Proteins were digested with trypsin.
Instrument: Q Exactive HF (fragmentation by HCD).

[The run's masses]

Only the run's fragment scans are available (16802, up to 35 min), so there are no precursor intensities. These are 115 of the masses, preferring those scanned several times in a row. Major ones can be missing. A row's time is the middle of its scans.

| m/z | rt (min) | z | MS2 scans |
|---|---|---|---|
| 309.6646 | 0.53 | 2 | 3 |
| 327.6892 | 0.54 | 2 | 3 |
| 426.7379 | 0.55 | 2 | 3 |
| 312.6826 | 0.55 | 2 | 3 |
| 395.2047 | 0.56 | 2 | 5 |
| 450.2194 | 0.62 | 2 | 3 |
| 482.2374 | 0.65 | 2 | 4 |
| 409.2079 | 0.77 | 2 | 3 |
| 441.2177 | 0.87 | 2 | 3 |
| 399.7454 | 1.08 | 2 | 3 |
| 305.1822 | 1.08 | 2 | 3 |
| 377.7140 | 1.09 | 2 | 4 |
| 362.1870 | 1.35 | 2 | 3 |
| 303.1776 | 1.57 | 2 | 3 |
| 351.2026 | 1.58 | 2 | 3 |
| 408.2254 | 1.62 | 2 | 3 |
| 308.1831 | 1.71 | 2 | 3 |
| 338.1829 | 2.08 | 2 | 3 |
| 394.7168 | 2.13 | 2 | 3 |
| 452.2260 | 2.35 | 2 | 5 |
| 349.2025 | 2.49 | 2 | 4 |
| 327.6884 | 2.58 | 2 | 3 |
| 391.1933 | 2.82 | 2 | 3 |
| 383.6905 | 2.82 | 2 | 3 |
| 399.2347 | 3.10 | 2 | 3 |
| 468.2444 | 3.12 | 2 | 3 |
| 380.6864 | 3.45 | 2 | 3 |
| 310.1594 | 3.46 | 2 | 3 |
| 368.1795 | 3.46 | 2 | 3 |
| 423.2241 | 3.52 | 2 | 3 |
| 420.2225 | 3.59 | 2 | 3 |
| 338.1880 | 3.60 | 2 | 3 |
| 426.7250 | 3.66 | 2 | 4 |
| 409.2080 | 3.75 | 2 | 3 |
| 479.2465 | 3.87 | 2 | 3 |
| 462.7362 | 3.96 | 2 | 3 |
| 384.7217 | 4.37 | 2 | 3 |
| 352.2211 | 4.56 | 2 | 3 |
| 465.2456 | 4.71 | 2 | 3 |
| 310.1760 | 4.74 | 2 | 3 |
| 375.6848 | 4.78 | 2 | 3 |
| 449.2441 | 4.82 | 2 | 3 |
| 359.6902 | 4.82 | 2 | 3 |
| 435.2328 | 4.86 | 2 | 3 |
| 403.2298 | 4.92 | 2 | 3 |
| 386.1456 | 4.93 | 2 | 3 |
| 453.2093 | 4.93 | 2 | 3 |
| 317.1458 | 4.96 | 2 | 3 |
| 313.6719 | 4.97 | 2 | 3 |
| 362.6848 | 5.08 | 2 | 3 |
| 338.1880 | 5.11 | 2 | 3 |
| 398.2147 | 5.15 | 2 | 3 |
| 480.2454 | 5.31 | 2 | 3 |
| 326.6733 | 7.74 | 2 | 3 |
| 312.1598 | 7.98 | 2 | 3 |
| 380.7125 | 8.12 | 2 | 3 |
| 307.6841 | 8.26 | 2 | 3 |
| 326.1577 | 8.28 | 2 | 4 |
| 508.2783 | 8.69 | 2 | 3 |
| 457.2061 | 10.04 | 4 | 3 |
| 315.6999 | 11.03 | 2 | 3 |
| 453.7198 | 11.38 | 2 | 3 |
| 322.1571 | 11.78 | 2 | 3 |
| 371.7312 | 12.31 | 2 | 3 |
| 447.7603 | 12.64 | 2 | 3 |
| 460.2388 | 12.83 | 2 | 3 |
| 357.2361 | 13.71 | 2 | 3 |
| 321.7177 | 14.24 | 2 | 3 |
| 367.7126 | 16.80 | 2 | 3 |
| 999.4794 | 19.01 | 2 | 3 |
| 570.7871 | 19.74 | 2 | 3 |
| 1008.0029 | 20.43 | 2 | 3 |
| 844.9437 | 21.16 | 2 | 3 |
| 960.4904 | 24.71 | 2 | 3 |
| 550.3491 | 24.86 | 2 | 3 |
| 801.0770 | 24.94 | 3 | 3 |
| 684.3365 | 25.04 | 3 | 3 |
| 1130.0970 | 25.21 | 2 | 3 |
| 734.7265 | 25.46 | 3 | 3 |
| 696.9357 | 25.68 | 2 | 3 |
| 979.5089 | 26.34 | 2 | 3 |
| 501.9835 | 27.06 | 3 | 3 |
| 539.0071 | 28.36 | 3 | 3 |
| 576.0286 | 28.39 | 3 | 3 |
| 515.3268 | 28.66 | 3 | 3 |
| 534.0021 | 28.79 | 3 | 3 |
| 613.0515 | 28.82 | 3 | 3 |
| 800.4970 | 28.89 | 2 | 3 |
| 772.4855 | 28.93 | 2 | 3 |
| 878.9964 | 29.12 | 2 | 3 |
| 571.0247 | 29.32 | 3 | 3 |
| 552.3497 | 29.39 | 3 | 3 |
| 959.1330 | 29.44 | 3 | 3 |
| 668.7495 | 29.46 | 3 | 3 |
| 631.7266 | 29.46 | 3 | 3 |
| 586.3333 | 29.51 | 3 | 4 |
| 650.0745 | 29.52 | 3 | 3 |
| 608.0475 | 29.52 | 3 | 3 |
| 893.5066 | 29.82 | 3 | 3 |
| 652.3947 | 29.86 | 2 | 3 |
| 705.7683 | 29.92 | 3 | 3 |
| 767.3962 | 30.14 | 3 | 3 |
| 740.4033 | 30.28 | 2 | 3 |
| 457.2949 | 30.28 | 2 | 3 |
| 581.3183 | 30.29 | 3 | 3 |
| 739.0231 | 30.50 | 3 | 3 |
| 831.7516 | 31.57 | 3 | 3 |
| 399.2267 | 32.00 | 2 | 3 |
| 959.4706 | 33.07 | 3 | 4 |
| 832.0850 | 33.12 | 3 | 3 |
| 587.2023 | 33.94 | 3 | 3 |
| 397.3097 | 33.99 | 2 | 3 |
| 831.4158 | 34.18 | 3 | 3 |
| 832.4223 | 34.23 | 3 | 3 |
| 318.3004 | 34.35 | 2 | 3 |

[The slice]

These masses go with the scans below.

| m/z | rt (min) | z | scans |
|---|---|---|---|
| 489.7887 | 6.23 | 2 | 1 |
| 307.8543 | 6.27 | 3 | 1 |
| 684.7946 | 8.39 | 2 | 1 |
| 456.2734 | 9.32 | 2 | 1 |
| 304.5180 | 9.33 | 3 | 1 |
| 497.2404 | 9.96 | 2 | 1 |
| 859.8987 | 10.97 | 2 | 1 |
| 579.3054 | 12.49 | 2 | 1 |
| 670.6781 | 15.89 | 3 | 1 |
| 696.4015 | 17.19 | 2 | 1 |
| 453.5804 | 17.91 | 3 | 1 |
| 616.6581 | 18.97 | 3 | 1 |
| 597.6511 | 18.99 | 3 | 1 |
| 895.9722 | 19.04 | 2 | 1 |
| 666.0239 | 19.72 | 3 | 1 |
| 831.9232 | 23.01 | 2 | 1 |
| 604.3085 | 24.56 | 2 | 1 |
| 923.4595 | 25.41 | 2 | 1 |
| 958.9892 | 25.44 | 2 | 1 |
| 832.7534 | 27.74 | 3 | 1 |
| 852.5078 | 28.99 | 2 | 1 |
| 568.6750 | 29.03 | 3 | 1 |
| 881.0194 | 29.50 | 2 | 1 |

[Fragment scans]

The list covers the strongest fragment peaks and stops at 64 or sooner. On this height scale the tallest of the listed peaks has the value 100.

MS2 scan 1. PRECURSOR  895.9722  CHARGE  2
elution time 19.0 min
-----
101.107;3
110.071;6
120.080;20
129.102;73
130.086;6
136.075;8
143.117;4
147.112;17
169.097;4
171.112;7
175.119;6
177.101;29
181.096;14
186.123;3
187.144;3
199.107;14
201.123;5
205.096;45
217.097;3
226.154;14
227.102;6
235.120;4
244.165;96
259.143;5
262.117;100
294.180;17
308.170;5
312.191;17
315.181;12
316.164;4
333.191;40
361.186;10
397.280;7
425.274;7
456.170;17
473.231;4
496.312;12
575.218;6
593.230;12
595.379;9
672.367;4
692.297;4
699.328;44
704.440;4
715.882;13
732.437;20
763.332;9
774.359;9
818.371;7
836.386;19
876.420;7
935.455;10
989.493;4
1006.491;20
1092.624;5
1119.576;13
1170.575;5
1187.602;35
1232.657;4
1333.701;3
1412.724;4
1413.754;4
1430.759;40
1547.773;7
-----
Putative peptide: GFGVPTLIAVHPENDPK (99%)
Peak assignments:
- 101.107: K immonium
- 110.071: H immonium
- 120.080: F immonium
- 129.102: y1-H2O
- 130.086: y1-NH3
- 143.117: internal AV-CO
- 147.112: y1
- 171.112: internal AV
- 177.101: a2
- 181.096: internal PT-H2O
- 199.107: internal PT
- 205.096: b2
- 226.154: y2-H2O
- 227.102: internal PE
- 235.120: internal HP
- 244.165: y2
- 262.117: b3
- 294.180: internal PTL-H2O
- 308.170: internal AVH
- 312.191: internal PTL
- 333.191: a4
- 361.186: b4
- 397.280: internal LIAV
- 425.274: internal PTLI
- 456.170: internal PEND
- 473.231: y4
- 496.312: internal PTLIA
- 595.379: internal PTLIAV
- 672.367: b7
- 699.328: y6
- 715.882: y13²⁺
- 818.371: y7-H2O
- 836.386: y7
- 935.455: y8
- 1006.491: y9
- 1092.624: b11
- 1119.576: y10
- 1232.657: y11
- 1333.701: y12
- 1430.759: y13
- 1547.773: b15

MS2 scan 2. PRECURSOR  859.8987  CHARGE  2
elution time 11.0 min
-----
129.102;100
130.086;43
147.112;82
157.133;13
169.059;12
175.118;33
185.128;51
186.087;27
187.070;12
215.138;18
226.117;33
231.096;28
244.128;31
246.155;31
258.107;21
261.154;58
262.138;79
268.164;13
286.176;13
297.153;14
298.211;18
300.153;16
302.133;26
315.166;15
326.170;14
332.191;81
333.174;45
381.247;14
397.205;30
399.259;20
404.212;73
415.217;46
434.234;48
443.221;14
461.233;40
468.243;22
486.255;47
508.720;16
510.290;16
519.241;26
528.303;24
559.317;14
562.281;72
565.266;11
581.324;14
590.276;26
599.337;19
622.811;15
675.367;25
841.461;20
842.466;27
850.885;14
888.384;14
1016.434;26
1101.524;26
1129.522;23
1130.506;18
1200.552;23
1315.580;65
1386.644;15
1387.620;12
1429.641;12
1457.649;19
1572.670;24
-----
Putative peptide: GQSSDREQQIADAADK (99%)
Peak assignments:
- 129.102: y1-H2O
- 130.086: y1-NH3
- 147.112: y1
- 169.059: b2-NH3
- 186.087: b2
- 244.128: y2-H2O
- 258.107: internal ADA
- 262.138: y2
- 300.153: internal IAD
- 315.166: y3-H2O
- 333.174: y3
- 404.212: y4
- 508.720: b9²⁺
- 519.241: y5
- 565.266: b10²⁺
- 590.276: y6
- 622.811: y11²⁺
- 850.885: p-H2O²⁺
- 888.384: b8
- 1016.434: b9
- 1101.524: a10
- 1129.522: b10
- 1200.552: b11
- 1315.580: b12
- 1429.641: y13-NH3
- 1457.649: b14
- 1572.670: b15

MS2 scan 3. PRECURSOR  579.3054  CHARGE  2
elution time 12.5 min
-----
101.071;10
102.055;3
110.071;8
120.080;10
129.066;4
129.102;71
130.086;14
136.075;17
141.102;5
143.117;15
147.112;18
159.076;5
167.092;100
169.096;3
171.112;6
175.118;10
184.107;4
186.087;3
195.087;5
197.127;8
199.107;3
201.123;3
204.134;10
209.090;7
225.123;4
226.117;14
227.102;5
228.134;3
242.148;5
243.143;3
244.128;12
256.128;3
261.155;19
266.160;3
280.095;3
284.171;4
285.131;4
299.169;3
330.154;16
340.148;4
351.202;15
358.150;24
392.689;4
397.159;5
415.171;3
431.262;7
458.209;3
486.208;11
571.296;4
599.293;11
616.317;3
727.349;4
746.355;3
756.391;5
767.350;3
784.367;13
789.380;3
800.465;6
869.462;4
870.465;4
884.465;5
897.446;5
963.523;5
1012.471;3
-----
Putative peptide: H[+57.0215]YGALQGLNK (60%); [+57.0215]-HYGALQGLNK (30%)
Peak assignments (best match):
- 101.071: Q immonium
- 110.071: H immonium
- 129.066: internal GA
- 129.102: y1-H2O
- 130.086: y1-NH3
- 136.075: Y immonium
- 143.117: internal GL-CO
- 147.112: y1
- 167.092: a1
- 171.112: internal GL
- 186.087: internal QG
- 228.134: internal LN
- 242.148: internal LQ
- 243.143: y2-H2O
- 244.128: y2-NH3
- 261.155: y2
- 299.169: internal LQG
- 330.154: a2
- 358.150: b2
- 392.689: b7²⁺
- 397.159: b3-H2O
- 415.171: b3
- 431.262: y4
- 458.209: a4
- 486.208: b4
- 571.296: a5
- 599.293: b5
- 727.349: b6
- 767.350: b7-NH3
- 784.367: b7
- 800.465: y8
- 869.462: a8
- 870.465: a8 M+1
- 897.446: b8
- 963.523: y9

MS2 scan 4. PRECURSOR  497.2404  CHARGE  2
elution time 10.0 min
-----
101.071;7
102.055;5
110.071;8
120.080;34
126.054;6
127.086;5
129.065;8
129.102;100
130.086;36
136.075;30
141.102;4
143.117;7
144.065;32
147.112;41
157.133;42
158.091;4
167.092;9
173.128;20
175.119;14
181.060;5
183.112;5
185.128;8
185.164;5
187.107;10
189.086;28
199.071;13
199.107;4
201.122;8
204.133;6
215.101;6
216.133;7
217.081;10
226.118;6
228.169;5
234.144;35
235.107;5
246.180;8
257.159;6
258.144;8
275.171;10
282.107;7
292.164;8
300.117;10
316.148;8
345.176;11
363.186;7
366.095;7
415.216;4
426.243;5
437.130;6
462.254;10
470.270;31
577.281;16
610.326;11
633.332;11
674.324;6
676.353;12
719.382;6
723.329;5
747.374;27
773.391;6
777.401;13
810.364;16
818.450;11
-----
Putative peptide: DTTVDVESK (99%)
Peak assignments:
- 102.055: E immonium
- 129.102: y1-H2O
- 130.086: y1-NH3
- 147.112: y1
- 189.086: a2
- 199.071: b2-H2O
- 216.133: y2-H2O
- 217.081: b2
- 234.144: y2
- 300.117: b3-H2O
- 316.148: internal TVD
- 345.176: y3-H2O
- 363.186: y3
- 415.216: internal TVDV
- 462.254: y4
- 577.281: y5
- 676.353: y6
- 777.401: y7

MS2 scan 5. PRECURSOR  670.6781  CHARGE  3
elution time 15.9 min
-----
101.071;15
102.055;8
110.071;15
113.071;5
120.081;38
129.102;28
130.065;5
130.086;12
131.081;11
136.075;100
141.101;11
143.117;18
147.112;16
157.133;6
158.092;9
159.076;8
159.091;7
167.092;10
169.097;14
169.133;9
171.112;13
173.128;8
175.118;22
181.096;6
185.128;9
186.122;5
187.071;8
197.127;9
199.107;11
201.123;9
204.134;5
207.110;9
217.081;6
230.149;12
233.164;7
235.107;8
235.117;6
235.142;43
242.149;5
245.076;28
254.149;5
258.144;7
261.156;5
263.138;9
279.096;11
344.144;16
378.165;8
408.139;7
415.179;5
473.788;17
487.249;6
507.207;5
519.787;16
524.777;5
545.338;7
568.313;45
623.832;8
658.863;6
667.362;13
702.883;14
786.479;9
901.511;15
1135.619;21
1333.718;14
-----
Putative peptide: VYDEVAPTPHDQLGLVTR (99%)
Peak assignments:
- 101.071: Q immonium
- 102.055: E immonium
- 110.071: H immonium
- 136.075: Y immonium
- 141.101: internal AP-CO
- 143.117: internal VA-CO
- 158.092: y1-NH3
- 169.097: internal AP
- 171.112: internal VA
- 173.128: internal VT-CO
- 175.118: y1
- 181.096: internal PT-H2O
- 199.107: internal PT
- 201.123: internal VT
- 217.081: internal DE-CO
- 235.117: internal PH
- 235.142: a2
- 242.149: internal QL
- 245.076: internal DE
- 263.138: b2
- 279.096: internal YD
- 344.144: internal DEV
- 378.165: b3
- 408.139: internal YDE
- 415.179: internal DEVA
- 507.207: b4
- 519.787: y9²⁺
- 545.338: y5
- 568.313: y10²⁺
- 667.362: y12²⁺
- 702.883: y13²⁺
- 786.479: y7
- 901.511: y8
- 1135.619: y10
- 1333.718: y12

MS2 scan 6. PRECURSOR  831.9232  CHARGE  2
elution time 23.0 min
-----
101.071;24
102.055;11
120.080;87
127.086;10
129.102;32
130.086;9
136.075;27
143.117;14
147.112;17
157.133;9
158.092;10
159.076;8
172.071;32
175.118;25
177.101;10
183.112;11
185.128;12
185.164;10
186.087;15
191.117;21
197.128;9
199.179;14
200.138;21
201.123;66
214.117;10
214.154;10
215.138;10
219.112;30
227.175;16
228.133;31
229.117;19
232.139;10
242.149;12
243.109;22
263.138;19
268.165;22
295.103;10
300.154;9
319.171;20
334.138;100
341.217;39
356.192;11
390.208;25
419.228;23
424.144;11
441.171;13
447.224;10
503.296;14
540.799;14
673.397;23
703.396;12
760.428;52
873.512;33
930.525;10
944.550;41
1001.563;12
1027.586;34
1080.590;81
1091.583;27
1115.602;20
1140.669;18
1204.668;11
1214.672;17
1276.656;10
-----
Putative peptide: GNASEIM[+15.9949]ALSGLLASGR (99%)
Peak assignments:
- 102.055: E immonium
- 158.092: y1-NH3
- 172.071: b2
- 175.118: y1
- 232.139: y2
- 243.109: b3
- 319.171: y3
- 390.208: y4
- 441.171: b5-H2O
- 503.296: y5
- 673.397: y7
- 760.428: y8
- 873.512: y9
- 944.550: y10
- 1027.586: y11-CH4SO
- 1091.583: y11
- 1140.669: y12-CH4SO
- 1204.668: y12

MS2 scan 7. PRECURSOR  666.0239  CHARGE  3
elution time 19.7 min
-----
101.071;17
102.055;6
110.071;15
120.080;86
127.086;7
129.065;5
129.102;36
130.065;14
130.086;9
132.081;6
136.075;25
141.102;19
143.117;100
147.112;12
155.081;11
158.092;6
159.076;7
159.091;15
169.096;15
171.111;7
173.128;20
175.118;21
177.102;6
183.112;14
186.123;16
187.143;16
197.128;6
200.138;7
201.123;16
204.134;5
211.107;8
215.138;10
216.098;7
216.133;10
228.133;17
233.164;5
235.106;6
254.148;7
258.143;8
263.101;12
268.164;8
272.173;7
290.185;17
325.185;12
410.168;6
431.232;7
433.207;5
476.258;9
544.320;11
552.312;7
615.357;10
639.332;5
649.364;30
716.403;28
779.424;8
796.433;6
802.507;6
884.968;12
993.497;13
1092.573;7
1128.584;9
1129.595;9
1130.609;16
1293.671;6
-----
Putative peptide: INPGLAHYAETITALQQR (99%)
Peak assignments:
- 101.071: Q immonium
- 102.055: E immonium
- 110.071: H immonium
- 136.075: Y immonium
- 158.092: y1-NH3
- 175.118: y1
- 200.138: a2
- 211.107: b2-NH3
- 228.133: b2
- 268.164: internal PGL
- 325.185: b3
- 431.232: y3
- 476.258: internal PGLAH
- 544.320: y4
- 615.357: y5
- 716.403: y6
- 884.968: y16²⁺
- 1130.609: y10
- 1293.671: y11

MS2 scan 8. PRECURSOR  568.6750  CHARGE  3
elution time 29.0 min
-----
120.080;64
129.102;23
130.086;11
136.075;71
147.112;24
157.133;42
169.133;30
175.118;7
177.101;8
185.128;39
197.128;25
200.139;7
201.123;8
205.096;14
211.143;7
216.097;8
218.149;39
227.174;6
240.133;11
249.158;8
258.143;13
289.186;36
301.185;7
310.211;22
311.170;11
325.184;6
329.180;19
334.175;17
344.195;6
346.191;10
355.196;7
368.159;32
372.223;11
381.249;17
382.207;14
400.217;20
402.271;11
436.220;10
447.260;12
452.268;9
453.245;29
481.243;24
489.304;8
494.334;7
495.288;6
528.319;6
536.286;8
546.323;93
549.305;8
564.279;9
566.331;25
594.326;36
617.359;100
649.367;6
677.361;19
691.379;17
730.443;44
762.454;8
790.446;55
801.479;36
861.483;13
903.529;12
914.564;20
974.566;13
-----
Putative peptide: FGYILPVLALAGSLAAK (99%)
Peak assignments:
- 120.080: F immonium
- 129.102: y1-H2O
- 130.086: y1-NH3
- 136.075: Y immonium
- 147.112: y1
- 157.133: internal LA-CO
- 169.133: internal PV-CO
- 177.101: a2
- 185.128: internal LA
- 197.128: internal PV
- 200.139: y2-H2O
- 201.123: y2-NH3
- 205.096: b2
- 211.143: internal LP
- 216.097: internal AGS
- 218.149: y2
- 227.174: internal IL
- 240.133: internal GSL-H2O
- 258.143: internal GSL
- 289.186: y3
- 310.211: internal LPV
- 329.180: internal LAGS
- 334.175: internal GYI
- 368.159: b3
- 381.249: internal PVLA
- 402.271: y4
- 447.260: internal GYIL
- 453.245: a4
- 481.243: b4
- 489.304: y5
- 494.334: internal PVLAL
- 546.323: y6
- 566.331: a5
- 594.326: b5
- 617.359: y7
- 691.379: b6
- 730.443: y8
- 762.454: a7
- 790.446: b7
- 801.479: y9
- 903.529: b8
- 914.564: y10
- 974.566: b9

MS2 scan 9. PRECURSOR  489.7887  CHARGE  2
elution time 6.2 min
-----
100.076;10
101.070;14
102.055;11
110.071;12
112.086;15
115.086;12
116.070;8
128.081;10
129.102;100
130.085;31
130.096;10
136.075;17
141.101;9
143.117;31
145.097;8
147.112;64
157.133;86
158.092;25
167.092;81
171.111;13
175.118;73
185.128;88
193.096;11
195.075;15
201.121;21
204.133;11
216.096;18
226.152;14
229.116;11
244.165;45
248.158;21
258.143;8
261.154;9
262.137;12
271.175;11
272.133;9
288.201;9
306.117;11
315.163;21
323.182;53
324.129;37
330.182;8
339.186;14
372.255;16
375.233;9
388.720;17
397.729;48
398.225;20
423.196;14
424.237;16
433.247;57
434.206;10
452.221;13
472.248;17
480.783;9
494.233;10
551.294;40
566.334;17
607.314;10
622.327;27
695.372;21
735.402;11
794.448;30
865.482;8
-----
Putative peptide: LAVEH[+57.0215]KPK (75%)
Peak assignments:
- 102.055: E immonium
- 110.071: H immonium
- 129.102: y1-H2O
- 130.085: y1-NH3
- 147.112: y1
- 157.133: a2
- 185.128: b2
- 226.152: y2-H2O
- 244.165: y2
- 339.186: y5-H2O²⁺
- 372.255: y3
- 388.720: y6-H2O²⁺
- 397.729: y6²⁺
- 423.196: internal VEH[+57.0215]
- 424.237: y7-H2O²⁺
- 433.247: y7²⁺
- 452.221: internal EH[+57.0215]K
- 480.783: p-H2O²⁺
- 494.233: internal AVEH[+57.0215]
- 551.294: internal VEH[+57.0215]K
- 566.334: y4
- 607.314: b5
- 695.372: y5
- 735.402: b6
- 794.448: y6
- 865.482: y7

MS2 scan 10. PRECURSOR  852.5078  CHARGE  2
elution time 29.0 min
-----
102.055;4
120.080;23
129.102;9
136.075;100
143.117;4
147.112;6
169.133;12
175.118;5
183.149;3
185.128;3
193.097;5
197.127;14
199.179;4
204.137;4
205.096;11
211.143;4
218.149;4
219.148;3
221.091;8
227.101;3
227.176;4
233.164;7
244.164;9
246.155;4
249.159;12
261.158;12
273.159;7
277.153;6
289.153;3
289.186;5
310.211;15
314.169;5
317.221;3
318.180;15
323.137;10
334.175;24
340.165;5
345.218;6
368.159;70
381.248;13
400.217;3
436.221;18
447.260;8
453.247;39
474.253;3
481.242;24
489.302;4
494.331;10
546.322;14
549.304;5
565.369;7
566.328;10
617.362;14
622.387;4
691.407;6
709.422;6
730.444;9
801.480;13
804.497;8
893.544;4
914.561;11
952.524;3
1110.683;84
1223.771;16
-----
Same neutral mass as scan 8, in a different charge state and at about the same time. Shared peaks include that scan's y2, y3, y5, y6, y7, y8, y9 and y10.
Putative peptide: FGYILPVLALAGSLAAK (99%)
Peak assignments:
- 120.080: F immonium
- 129.102: y1-H2O
- 136.075: Y immonium
- 147.112: y1
- 169.133: internal PV-CO
- 183.149: internal LP-CO
- 185.128: internal LA
- 193.097: internal GY-CO
- 197.127: internal PV
- 199.179: internal IL-CO
- 205.096: b2
- 211.143: internal LP
- 218.149: y2
- 221.091: internal GY
- 227.176: internal IL
- 249.159: internal YI-CO
- 277.153: internal YI
- 289.186: y3
- 310.211: internal LPV
- 334.175: internal GYI
- 340.165: a3
- 368.159: b3
- 381.248: internal PVLA
- 447.260: internal GYIL
- 453.247: a4
- 481.242: b4
- 489.302: y5
- 494.331: internal PVLAL
- 546.322: y6
- 565.369: internal PVLALA
- 617.362: y7
- 730.444: y8
- 801.480: y9
- 914.561: y10
- 1110.683: y12
- 1223.771: y13

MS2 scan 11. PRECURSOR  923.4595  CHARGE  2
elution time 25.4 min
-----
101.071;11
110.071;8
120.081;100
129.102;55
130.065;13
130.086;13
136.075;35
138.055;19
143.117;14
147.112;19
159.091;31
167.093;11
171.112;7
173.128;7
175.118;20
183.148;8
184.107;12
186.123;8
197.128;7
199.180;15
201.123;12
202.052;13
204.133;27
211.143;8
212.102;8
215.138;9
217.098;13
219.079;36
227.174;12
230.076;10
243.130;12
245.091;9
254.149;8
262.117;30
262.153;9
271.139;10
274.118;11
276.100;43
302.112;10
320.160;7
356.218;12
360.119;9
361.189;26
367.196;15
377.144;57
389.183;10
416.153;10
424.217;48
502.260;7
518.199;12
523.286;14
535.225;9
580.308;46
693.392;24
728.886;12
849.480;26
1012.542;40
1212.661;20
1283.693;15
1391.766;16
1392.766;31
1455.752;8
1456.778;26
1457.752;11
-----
Putative peptide: FNDWASIYGVIGVGYGK (99%)
Peak assignments:
- 120.081: F immonium
- 129.102: y1-H2O
- 130.086: y1-NH3
- 136.075: Y immonium
- 143.117: internal IG-CO
- 147.112: y1
- 159.091: W immonium
- 171.112: internal IG
- 173.128: internal SI-CO
- 186.123: y2-H2O
- 201.123: internal SI
- 204.133: y2
- 230.076: internal ND
- 245.091: b2-NH3
- 262.117: b2
- 274.118: internal DW-CO
- 302.112: internal DW
- 320.160: internal YGV
- 360.119: b3-NH3
- 367.196: y3
- 377.144: b3
- 416.153: internal NDW
- 424.217: y4
- 523.286: y5
- 580.308: y6
- 693.392: y7
- 849.480: y9
- 1012.542: y10
- 1212.661: y12
- 1283.693: y13

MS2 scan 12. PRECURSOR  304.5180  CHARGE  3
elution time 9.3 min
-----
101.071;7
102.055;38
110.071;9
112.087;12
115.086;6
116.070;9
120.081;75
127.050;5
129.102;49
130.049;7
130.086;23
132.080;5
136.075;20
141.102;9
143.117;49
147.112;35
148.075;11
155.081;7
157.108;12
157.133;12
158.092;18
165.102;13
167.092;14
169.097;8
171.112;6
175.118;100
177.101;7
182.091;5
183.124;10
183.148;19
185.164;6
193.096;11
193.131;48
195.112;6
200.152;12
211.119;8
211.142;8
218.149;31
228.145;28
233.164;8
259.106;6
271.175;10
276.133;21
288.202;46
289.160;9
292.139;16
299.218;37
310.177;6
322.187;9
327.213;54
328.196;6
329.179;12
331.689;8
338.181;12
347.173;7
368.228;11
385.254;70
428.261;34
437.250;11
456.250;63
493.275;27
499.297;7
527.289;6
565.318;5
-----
Putative peptide: RAVEAPLR (99%)
Peak assignments:
- 102.055: E immonium
- 112.087: R-NH3 immonium
- 141.102: internal AP-CO
- 143.117: internal AV-CO
- 157.108: y1-H2O
- 158.092: y1-NH3
- 169.097: internal AP
- 171.112: internal AV
- 175.118: y1
- 183.148: internal PL-CO
- 193.131: y3²⁺
- 200.152: a2
- 211.119: b2-NH3
- 211.142: internal PL
- 228.145: b2
- 271.175: y2-NH3
- 288.202: y2
- 299.218: a3
- 327.213: b3
- 368.228: y3-NH3
- 385.254: y3
- 428.261: a4
- 456.250: b4
- 499.297: a5
- 527.289: b5

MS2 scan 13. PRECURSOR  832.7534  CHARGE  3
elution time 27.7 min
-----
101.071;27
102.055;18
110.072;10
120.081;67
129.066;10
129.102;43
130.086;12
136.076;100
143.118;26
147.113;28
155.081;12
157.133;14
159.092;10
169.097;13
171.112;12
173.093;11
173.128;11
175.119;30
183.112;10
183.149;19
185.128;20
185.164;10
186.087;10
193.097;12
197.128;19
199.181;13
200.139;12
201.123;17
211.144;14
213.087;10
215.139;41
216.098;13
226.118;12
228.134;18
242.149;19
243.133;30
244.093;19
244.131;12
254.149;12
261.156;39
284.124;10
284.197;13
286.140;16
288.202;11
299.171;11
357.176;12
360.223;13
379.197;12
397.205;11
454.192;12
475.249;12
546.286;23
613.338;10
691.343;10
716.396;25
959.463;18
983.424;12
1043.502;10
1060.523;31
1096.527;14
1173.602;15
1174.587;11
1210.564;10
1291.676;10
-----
Putative peptide: ELATEFLENYLLTNEGLADVNK (99%)
Peak assignments:
- 102.055: a1
- 120.081: F immonium
- 129.102: y1-H2O
- 130.086: y1-NH3
- 136.076: Y immonium
- 143.118: internal GL-CO
- 147.113: y1
- 155.081: internal AT-H2O
- 157.133: internal LA-CO
- 171.112: internal GL
- 173.093: internal AT
- 185.128: internal LA
- 215.139: a2
- 216.098: internal TN
- 242.149: internal GLA
- 243.133: b2
- 244.093: internal EN
- 244.131: y2-NH3
- 261.156: y2
- 286.140: internal ADV
- 357.176: internal LEN
- 360.223: y3
- 397.205: b4-H2O
- 475.249: y4
- 546.286: y5
- 716.396: y7
- 959.463: y9
- 1043.502: y10-NH3
- 1060.523: y10
- 1173.602: y11
- 1210.564: b10

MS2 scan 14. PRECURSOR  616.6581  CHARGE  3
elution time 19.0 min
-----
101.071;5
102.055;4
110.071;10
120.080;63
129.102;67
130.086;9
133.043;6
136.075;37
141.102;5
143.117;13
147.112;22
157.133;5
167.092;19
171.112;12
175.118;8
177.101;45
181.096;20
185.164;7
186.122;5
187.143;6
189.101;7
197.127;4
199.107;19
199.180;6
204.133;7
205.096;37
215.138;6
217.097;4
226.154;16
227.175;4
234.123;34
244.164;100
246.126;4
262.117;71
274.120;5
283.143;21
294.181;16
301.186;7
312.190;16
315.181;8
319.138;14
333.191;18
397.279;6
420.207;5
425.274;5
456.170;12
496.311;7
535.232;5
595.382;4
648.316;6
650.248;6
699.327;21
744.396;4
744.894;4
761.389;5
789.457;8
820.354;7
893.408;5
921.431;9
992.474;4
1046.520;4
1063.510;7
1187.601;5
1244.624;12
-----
Against scan 1, the neutral mass is about 57.02 Da heavier. The peaks in common include that scan's b2, b3, y1, y2 and y6. Shifted by that mass, divided by the ion's charge: that scan's y7 to 893.408, y8 to 992.474, y9 to 1063.510, y13²⁺ to 744.396.
Putative peptide: GFGVPTLIAVH[+57.0215]PENDPK (90%)
Peak assignments:
- 102.055: E immonium
- 110.071: H immonium
- 120.080: F immonium
- 129.102: y1-H2O
- 130.086: y1-NH3
- 143.117: internal AV-CO
- 147.112: y1
- 171.112: internal AV
- 177.101: a2
- 181.096: internal PT-H2O
- 187.143: internal TL-CO
- 197.127: internal VP
- 199.107: internal PT
- 199.180: internal LI-CO
- 205.096: b2
- 215.138: internal TL
- 226.154: y2-H2O
- 227.175: internal LI
- 234.123: a3
- 244.164: y2
- 262.117: b3
- 294.181: internal PTL-H2O
- 312.190: internal PTL
- 397.279: internal LIAV
- 425.274: internal PTLI
- 456.170: internal PEND
- 496.311: internal PTLIA
- 595.382: internal PTLIAV
- 699.327: y6
- 744.396: y13²⁺
- 744.894: y13²⁺ M+1
- 893.408: y7
- 992.474: y8
- 1063.510: y9

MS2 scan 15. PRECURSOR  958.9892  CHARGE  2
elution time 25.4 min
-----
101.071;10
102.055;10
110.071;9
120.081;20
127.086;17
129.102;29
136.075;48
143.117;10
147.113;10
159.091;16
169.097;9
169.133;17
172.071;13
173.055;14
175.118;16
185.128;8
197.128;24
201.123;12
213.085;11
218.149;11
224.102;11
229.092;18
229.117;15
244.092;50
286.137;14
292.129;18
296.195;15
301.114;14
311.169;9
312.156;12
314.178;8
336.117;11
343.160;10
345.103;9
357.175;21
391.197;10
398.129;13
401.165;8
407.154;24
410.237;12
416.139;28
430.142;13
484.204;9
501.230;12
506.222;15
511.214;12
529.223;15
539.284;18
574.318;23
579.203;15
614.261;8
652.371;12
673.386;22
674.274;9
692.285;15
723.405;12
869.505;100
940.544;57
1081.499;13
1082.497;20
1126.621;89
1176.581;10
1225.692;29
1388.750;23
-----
Putative peptide: GDIDGAYVWAPVVNELAK (99%)
Peak assignments:
- 102.055: E immonium
- 129.102: y1-H2O
- 136.075: Y immonium
- 147.113: y1
- 159.091: W immonium
- 169.097: internal AP
- 169.133: internal PV-CO
- 173.055: b2
- 185.128: internal LA
- 197.128: internal PV
- 201.123: y2-NH3
- 218.149: y2
- 229.117: internal DI
- 244.092: internal NE
- 286.137: b3
- 292.129: internal GAY
- 296.195: internal PVV
- 343.160: internal VNE
- 357.175: internal NEL
- 391.197: internal GAYV
- 401.165: b4
- 407.154: internal DGAY
- 410.237: internal PVVN
- 501.230: a6
- 511.214: b6-H2O
- 529.223: b6
- 539.284: internal PVVNE
- 574.318: y5
- 673.386: y6
- 674.274: b7-H2O
- 692.285: b7
- 869.505: y8
- 940.544: y9
- 1126.621: y10
- 1225.692: y11
- 1388.750: y12

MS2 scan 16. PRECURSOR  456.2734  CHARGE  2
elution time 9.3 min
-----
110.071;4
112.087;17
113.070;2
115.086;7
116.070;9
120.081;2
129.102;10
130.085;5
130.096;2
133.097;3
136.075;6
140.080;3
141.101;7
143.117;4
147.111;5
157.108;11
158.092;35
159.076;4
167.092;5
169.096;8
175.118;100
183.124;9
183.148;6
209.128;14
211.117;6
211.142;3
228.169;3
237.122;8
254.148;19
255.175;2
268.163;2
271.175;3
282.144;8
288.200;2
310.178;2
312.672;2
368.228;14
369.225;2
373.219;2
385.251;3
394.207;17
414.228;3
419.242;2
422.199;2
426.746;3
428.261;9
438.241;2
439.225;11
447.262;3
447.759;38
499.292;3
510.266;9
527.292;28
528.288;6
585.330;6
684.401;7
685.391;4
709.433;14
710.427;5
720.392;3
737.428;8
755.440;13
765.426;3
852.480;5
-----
Same neutral mass as scan 12, at another charge and at about the same time. The peaks in common include that scan's b5, y1, y2 and y3.
Putative peptide: RAVEAPLR (98%)
Peak assignments:
- 112.087: R-NH3 immonium
- 141.101: internal AP-CO
- 157.108: y1-H2O
- 158.092: y1-NH3
- 169.096: internal AP
- 175.118: y1
- 183.148: internal PL-CO
- 211.117: b2-NH3
- 211.142: internal PL
- 271.175: y2-NH3
- 288.200: y2
- 312.672: b6²⁺
- 368.228: y3-NH3
- 369.225: b7²⁺
- 385.251: y3
- 438.241: b4-H2O
- 439.225: b4-NH3
- 447.262: p-H2O²⁺
- 447.759: p-NH3²⁺
- 510.266: b5-NH3
- 527.292: b5
- 585.330: y5
- 684.401: y6
- 709.433: a7
- 720.392: b7-NH3
- 737.428: b7
- 755.440: y7

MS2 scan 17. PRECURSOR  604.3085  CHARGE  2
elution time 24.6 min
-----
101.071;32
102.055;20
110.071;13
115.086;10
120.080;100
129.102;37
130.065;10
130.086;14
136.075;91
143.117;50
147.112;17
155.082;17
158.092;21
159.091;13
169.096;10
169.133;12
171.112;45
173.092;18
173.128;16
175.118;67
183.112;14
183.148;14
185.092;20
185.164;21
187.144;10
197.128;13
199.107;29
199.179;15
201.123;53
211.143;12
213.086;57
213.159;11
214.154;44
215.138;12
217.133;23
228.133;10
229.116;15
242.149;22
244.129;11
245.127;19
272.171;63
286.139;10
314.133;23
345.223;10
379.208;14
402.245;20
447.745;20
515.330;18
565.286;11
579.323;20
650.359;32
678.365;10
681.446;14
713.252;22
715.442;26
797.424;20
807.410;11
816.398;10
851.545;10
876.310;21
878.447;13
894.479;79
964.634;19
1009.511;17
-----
Putative peptide: TPDPFASLFGR (99%)
Peak assignments:
- 120.080: F immonium
- 158.092: y1-NH3
- 171.112: a2
- 175.118: y1
- 199.107: b2
- 286.139: a3
- 314.133: b3
- 379.208: y3
- 447.745: y8²⁺
- 579.323: y5
- 650.359: y6
- 797.424: y7
- 894.479: y8
- 1009.511: y9

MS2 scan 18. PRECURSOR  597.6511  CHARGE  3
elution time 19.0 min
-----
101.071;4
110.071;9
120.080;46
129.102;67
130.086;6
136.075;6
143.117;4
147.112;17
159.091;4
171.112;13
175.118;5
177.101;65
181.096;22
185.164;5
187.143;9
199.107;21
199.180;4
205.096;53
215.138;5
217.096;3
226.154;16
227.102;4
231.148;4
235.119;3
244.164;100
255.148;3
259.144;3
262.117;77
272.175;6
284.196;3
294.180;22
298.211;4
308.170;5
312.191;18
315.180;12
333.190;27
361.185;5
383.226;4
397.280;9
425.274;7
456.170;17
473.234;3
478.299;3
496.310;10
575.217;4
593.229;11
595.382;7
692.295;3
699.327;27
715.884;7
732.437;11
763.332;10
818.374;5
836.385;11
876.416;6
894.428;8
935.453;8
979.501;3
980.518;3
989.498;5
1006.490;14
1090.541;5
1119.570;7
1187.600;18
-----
Same neutral mass as scan 1, at another charge and at about the same time. The peaks in common include that scan's y2, y4, y6, y7, y8, y9, y10 and y13²⁺.
Putative peptide: GFGVPTLIAVHPENDPK (99%)
Peak assignments:
- 110.071: H immonium
- 120.080: F immonium
- 129.102: y1-H2O
- 130.086: y1-NH3
- 143.117: internal AV-CO
- 147.112: y1
- 171.112: internal AV
- 177.101: a2
- 181.096: internal PT-H2O
- 187.143: internal TL-CO
- 199.107: internal PT
- 205.096: b2
- 215.138: internal TL
- 226.154: y2-H2O
- 227.102: internal PE
- 235.119: internal HP
- 244.164: y2
- 262.117: b3
- 284.196: internal IAV
- 294.180: internal PTL-H2O
- 298.211: internal LIA
- 308.170: internal AVH
- 312.191: internal PTL
- 333.190: a4
- 361.185: b4
- 397.280: internal LIAV
- 425.274: internal PTLI
- 456.170: internal PEND
- 473.234: y4
- 496.310: internal PTLIA
- 595.382: internal PTLIAV
- 699.327: y6
- 715.884: y13²⁺
- 818.374: y7-H2O
- 836.385: y7
- 935.453: y8
- 1006.490: y9
- 1119.570: y10

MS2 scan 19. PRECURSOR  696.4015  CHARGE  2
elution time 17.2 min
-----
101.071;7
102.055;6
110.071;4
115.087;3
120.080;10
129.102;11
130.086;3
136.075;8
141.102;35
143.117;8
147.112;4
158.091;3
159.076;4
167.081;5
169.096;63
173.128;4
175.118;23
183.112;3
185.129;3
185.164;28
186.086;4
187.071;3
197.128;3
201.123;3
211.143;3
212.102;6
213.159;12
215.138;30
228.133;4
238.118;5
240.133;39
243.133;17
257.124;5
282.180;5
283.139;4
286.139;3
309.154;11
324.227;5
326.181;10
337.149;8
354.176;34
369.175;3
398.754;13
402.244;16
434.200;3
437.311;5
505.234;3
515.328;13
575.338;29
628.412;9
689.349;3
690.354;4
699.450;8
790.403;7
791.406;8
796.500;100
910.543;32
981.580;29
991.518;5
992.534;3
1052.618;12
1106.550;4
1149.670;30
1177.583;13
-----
Putative peptide: LEPAANPALIGAVR (99%)
Peak assignments:
- 102.055: E immonium
- 141.102: internal PA-CO
- 158.091: y1-NH3
- 169.096: internal PA
- 175.118: y1
- 185.129: internal AL
- 186.086: internal AN
- 212.102: internal NP
- 215.138: a2
- 228.133: internal GAV
- 240.133: internal PAA
- 243.133: b2
- 257.124: internal AAN
- 282.180: internal PAL
- 283.139: internal ANP
- 354.176: internal PAAN
- 369.175: internal EPAA
- 398.754: y8²⁺
- 402.244: y4
- 515.328: y5
- 575.338: y12²⁺
- 628.412: y6
- 699.450: y7
- 796.500: y8
- 910.543: y9
- 981.580: y10
- 1052.618: y11
- 1149.670: y12

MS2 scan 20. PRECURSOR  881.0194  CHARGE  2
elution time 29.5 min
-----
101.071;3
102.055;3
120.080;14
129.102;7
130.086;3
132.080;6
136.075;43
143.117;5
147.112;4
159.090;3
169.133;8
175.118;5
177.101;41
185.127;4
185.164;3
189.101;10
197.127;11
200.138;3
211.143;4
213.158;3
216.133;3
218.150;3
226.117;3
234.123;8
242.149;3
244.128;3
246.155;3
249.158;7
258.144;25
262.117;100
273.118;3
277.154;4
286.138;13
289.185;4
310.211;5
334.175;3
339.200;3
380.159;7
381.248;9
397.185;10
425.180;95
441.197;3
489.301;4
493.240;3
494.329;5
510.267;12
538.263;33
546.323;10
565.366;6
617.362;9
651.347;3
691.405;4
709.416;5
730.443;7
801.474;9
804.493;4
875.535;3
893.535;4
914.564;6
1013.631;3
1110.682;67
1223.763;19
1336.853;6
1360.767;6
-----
Relative to scan 8, the neutral mass is about 57.02 Da heavier. Shared peaks include that scan's y2, y3, y5, y6, y7, y8, y9 and y10. Moved by the same mass: scan 8's b2 to 262.117, b3 to 425.180, b4 to 538.263, b5 to 651.347.
Putative peptide: [+57.0215]-FGYILPVLALAGSLAAK (75%)
Peak assignments:
- 120.080: F immonium
- 129.102: y1-H2O
- 130.086: y1-NH3
- 136.075: Y immonium
- 147.112: y1
- 169.133: internal PV-CO
- 177.101: a1
- 185.127: internal LA
- 185.164: internal VL-CO
- 197.127: internal PV
- 200.138: y2-H2O
- 211.143: internal LP
- 213.158: internal VL
- 218.150: y2
- 234.123: a2
- 242.149: internal LAG
- 249.158: internal YI-CO
- 258.144: internal GSL
- 262.117: b2
- 277.154: internal YI
- 289.185: y3
- 310.211: internal LPV
- 334.175: internal GYI
- 381.248: internal PVLA
- 397.185: a3
- 425.180: b3
- 489.301: y5
- 494.329: internal PVLAL
- 510.267: a4
- 538.263: b4
- 546.323: y6
- 565.366: internal PVLALA
- 617.362: y7
- 651.347: b5
- 730.443: y8
- 801.474: y9
- 914.564: y10
- 1013.631: y11
- 1110.682: y12
- 1223.763: y13
- 1336.853: y14

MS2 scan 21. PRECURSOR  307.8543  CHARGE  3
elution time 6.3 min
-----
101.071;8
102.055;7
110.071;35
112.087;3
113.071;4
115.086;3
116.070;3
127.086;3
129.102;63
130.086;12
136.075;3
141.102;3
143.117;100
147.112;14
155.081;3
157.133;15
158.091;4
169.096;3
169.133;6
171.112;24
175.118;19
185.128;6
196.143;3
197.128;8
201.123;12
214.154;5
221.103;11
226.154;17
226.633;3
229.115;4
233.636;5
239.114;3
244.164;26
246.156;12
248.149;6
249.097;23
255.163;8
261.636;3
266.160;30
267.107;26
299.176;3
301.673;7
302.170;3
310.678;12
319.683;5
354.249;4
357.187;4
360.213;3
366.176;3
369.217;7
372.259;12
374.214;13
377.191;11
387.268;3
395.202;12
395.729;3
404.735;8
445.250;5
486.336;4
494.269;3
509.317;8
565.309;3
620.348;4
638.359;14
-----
Putative peptide: LAVEHKPK (99%)
Peak assignments:
- 102.055: E immonium
- 110.071: H immonium
- 129.102: y1-H2O
- 130.086: y1-NH3
- 147.112: y1
- 157.133: a2
- 185.128: b2
- 226.154: y2-H2O
- 244.164: y2
- 255.163: y4²⁺
- 310.678: y5-H2O²⁺
- 319.683: y5²⁺
- 354.249: y3-H2O
- 360.213: y6-H2O²⁺
- 366.176: internal VEH
- 369.217: y6²⁺
- 372.259: y3
- 377.191: internal EHK-H2O
- 395.202: internal EHK
- 395.729: y7-H2O²⁺
- 404.735: y7²⁺
- 494.269: internal VEHK
- 509.317: y4
- 620.348: y5-H2O
- 638.359: y5

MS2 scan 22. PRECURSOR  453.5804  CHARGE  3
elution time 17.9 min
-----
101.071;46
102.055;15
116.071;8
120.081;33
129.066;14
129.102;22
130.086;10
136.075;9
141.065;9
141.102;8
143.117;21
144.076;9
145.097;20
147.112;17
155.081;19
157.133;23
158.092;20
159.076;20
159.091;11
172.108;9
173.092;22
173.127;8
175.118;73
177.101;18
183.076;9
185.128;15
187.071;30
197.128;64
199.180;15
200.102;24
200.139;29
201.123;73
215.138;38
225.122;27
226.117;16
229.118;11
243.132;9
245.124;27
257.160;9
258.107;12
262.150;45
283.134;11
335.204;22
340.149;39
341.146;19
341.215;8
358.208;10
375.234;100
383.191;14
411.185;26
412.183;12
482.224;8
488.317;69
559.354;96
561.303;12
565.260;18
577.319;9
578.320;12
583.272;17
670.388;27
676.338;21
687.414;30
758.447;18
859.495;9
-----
Putative peptide: ELDAATAQAIISR (99%)
Peak assignments:
- 101.071: Q immonium
- 102.055: a1
- 145.097: internal AT-CO
- 155.081: internal AT-H2O
- 157.133: internal AI-CO
- 158.092: y1-NH3
- 159.076: internal DA-CO
- 172.108: internal AQ-CO
- 173.092: internal AT
- 173.127: internal IS-CO
- 175.118: y1
- 185.128: internal AI
- 187.071: internal DA
- 200.102: internal AQ
- 201.123: internal IS
- 215.138: a2
- 225.122: b2-H2O
- 229.118: internal LD
- 243.132: b2
- 245.124: y2-NH3
- 258.107: internal DAA
- 262.150: y2
- 335.204: y6-H2O²⁺
- 340.149: b3-H2O
- 358.208: y3-NH3
- 375.234: y3
- 411.185: b4-H2O
- 482.224: b5-H2O
- 488.317: y4
- 559.354: y5
- 583.272: b6-H2O
- 670.388: y6-NH3
- 687.414: y6
- 758.447: y7
- 859.495: y8

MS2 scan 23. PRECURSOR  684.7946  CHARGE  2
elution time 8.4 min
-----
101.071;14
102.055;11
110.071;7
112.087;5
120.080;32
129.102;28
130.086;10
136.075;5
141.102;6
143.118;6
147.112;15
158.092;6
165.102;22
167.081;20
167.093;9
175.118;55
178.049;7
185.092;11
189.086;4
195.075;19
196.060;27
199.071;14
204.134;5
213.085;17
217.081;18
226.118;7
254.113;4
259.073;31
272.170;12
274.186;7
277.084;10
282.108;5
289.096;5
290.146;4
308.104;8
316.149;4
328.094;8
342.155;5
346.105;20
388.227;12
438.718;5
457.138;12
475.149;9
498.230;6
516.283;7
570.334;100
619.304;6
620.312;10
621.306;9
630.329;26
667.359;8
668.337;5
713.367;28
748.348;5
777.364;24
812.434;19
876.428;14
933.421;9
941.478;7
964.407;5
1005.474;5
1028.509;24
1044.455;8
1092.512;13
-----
Putative peptide: EM[+15.9949]SEVM[+15.9949]NQNVR (99%)
Peak assignments:
- 101.071: Q immonium
- 102.055: a1
- 112.087: R-NH3 immonium
- 158.092: y1-NH3
- 175.118: y1
- 213.085: b2-CH4SO
- 259.073: b2-H2O
- 274.186: y2
- 277.084: b2
- 316.149: internal SEV
- 346.105: b3-H2O
- 388.227: y3
- 438.718: y7²⁺
- 475.149: b4-H2O
- 516.283: y4
- 630.329: y5
- 713.367: y6-CH4SO
- 777.364: y6
- 812.434: y7-CH4SO
- 876.428: y7
- 941.478: y8-CH4SO
- 1005.474: y8
- 1028.509: y9-CH4SO
- 1092.512: y9

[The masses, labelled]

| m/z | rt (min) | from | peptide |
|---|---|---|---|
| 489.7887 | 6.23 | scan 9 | LAVEH[+57.0215]KPK (uncertain) |
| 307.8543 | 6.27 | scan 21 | LAVEHKPK |
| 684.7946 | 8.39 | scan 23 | EM[+15.9949]SEVM[+15.9949]NQNVR |
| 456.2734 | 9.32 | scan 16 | RAVEAPLR |
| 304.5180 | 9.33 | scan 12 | RAVEAPLR |
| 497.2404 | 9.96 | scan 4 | DTTVDVESK |
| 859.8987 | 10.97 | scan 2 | GQSSDREQQIADAADK |
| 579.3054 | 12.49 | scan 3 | H[+57.0215]YGALQGLNK (site uncertain) |
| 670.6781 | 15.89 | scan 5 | VYDEVAPTPHDQLGLVTR |
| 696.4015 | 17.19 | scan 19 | LEPAANPALIGAVR |
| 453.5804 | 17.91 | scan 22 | ELDAATAQAIISR |
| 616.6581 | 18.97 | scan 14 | GFGVPTLIAVH[+57.0215]PENDPK |
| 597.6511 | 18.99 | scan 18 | GFGVPTLIAVHPENDPK |
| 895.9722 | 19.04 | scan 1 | GFGVPTLIAVHPENDPK |
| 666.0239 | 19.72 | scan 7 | INPGLAHYAETITALQQR |
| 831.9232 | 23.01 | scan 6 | GNASEIM[+15.9949]ALSGLLASGR |
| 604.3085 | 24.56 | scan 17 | TPDPFASLFGR |
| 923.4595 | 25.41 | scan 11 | FNDWASIYGVIGVGYGK |
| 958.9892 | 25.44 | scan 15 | GDIDGAYVWAPVVNELAK |
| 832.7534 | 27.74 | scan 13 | ELATEFLENYLLTNEGLADVNK |
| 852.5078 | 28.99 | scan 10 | FGYILPVLALAGSLAAK |
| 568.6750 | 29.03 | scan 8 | FGYILPVLALAGSLAAK |
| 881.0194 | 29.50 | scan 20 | [+57.0215]-FGYILPVLALAGSLAAK (uncertain) |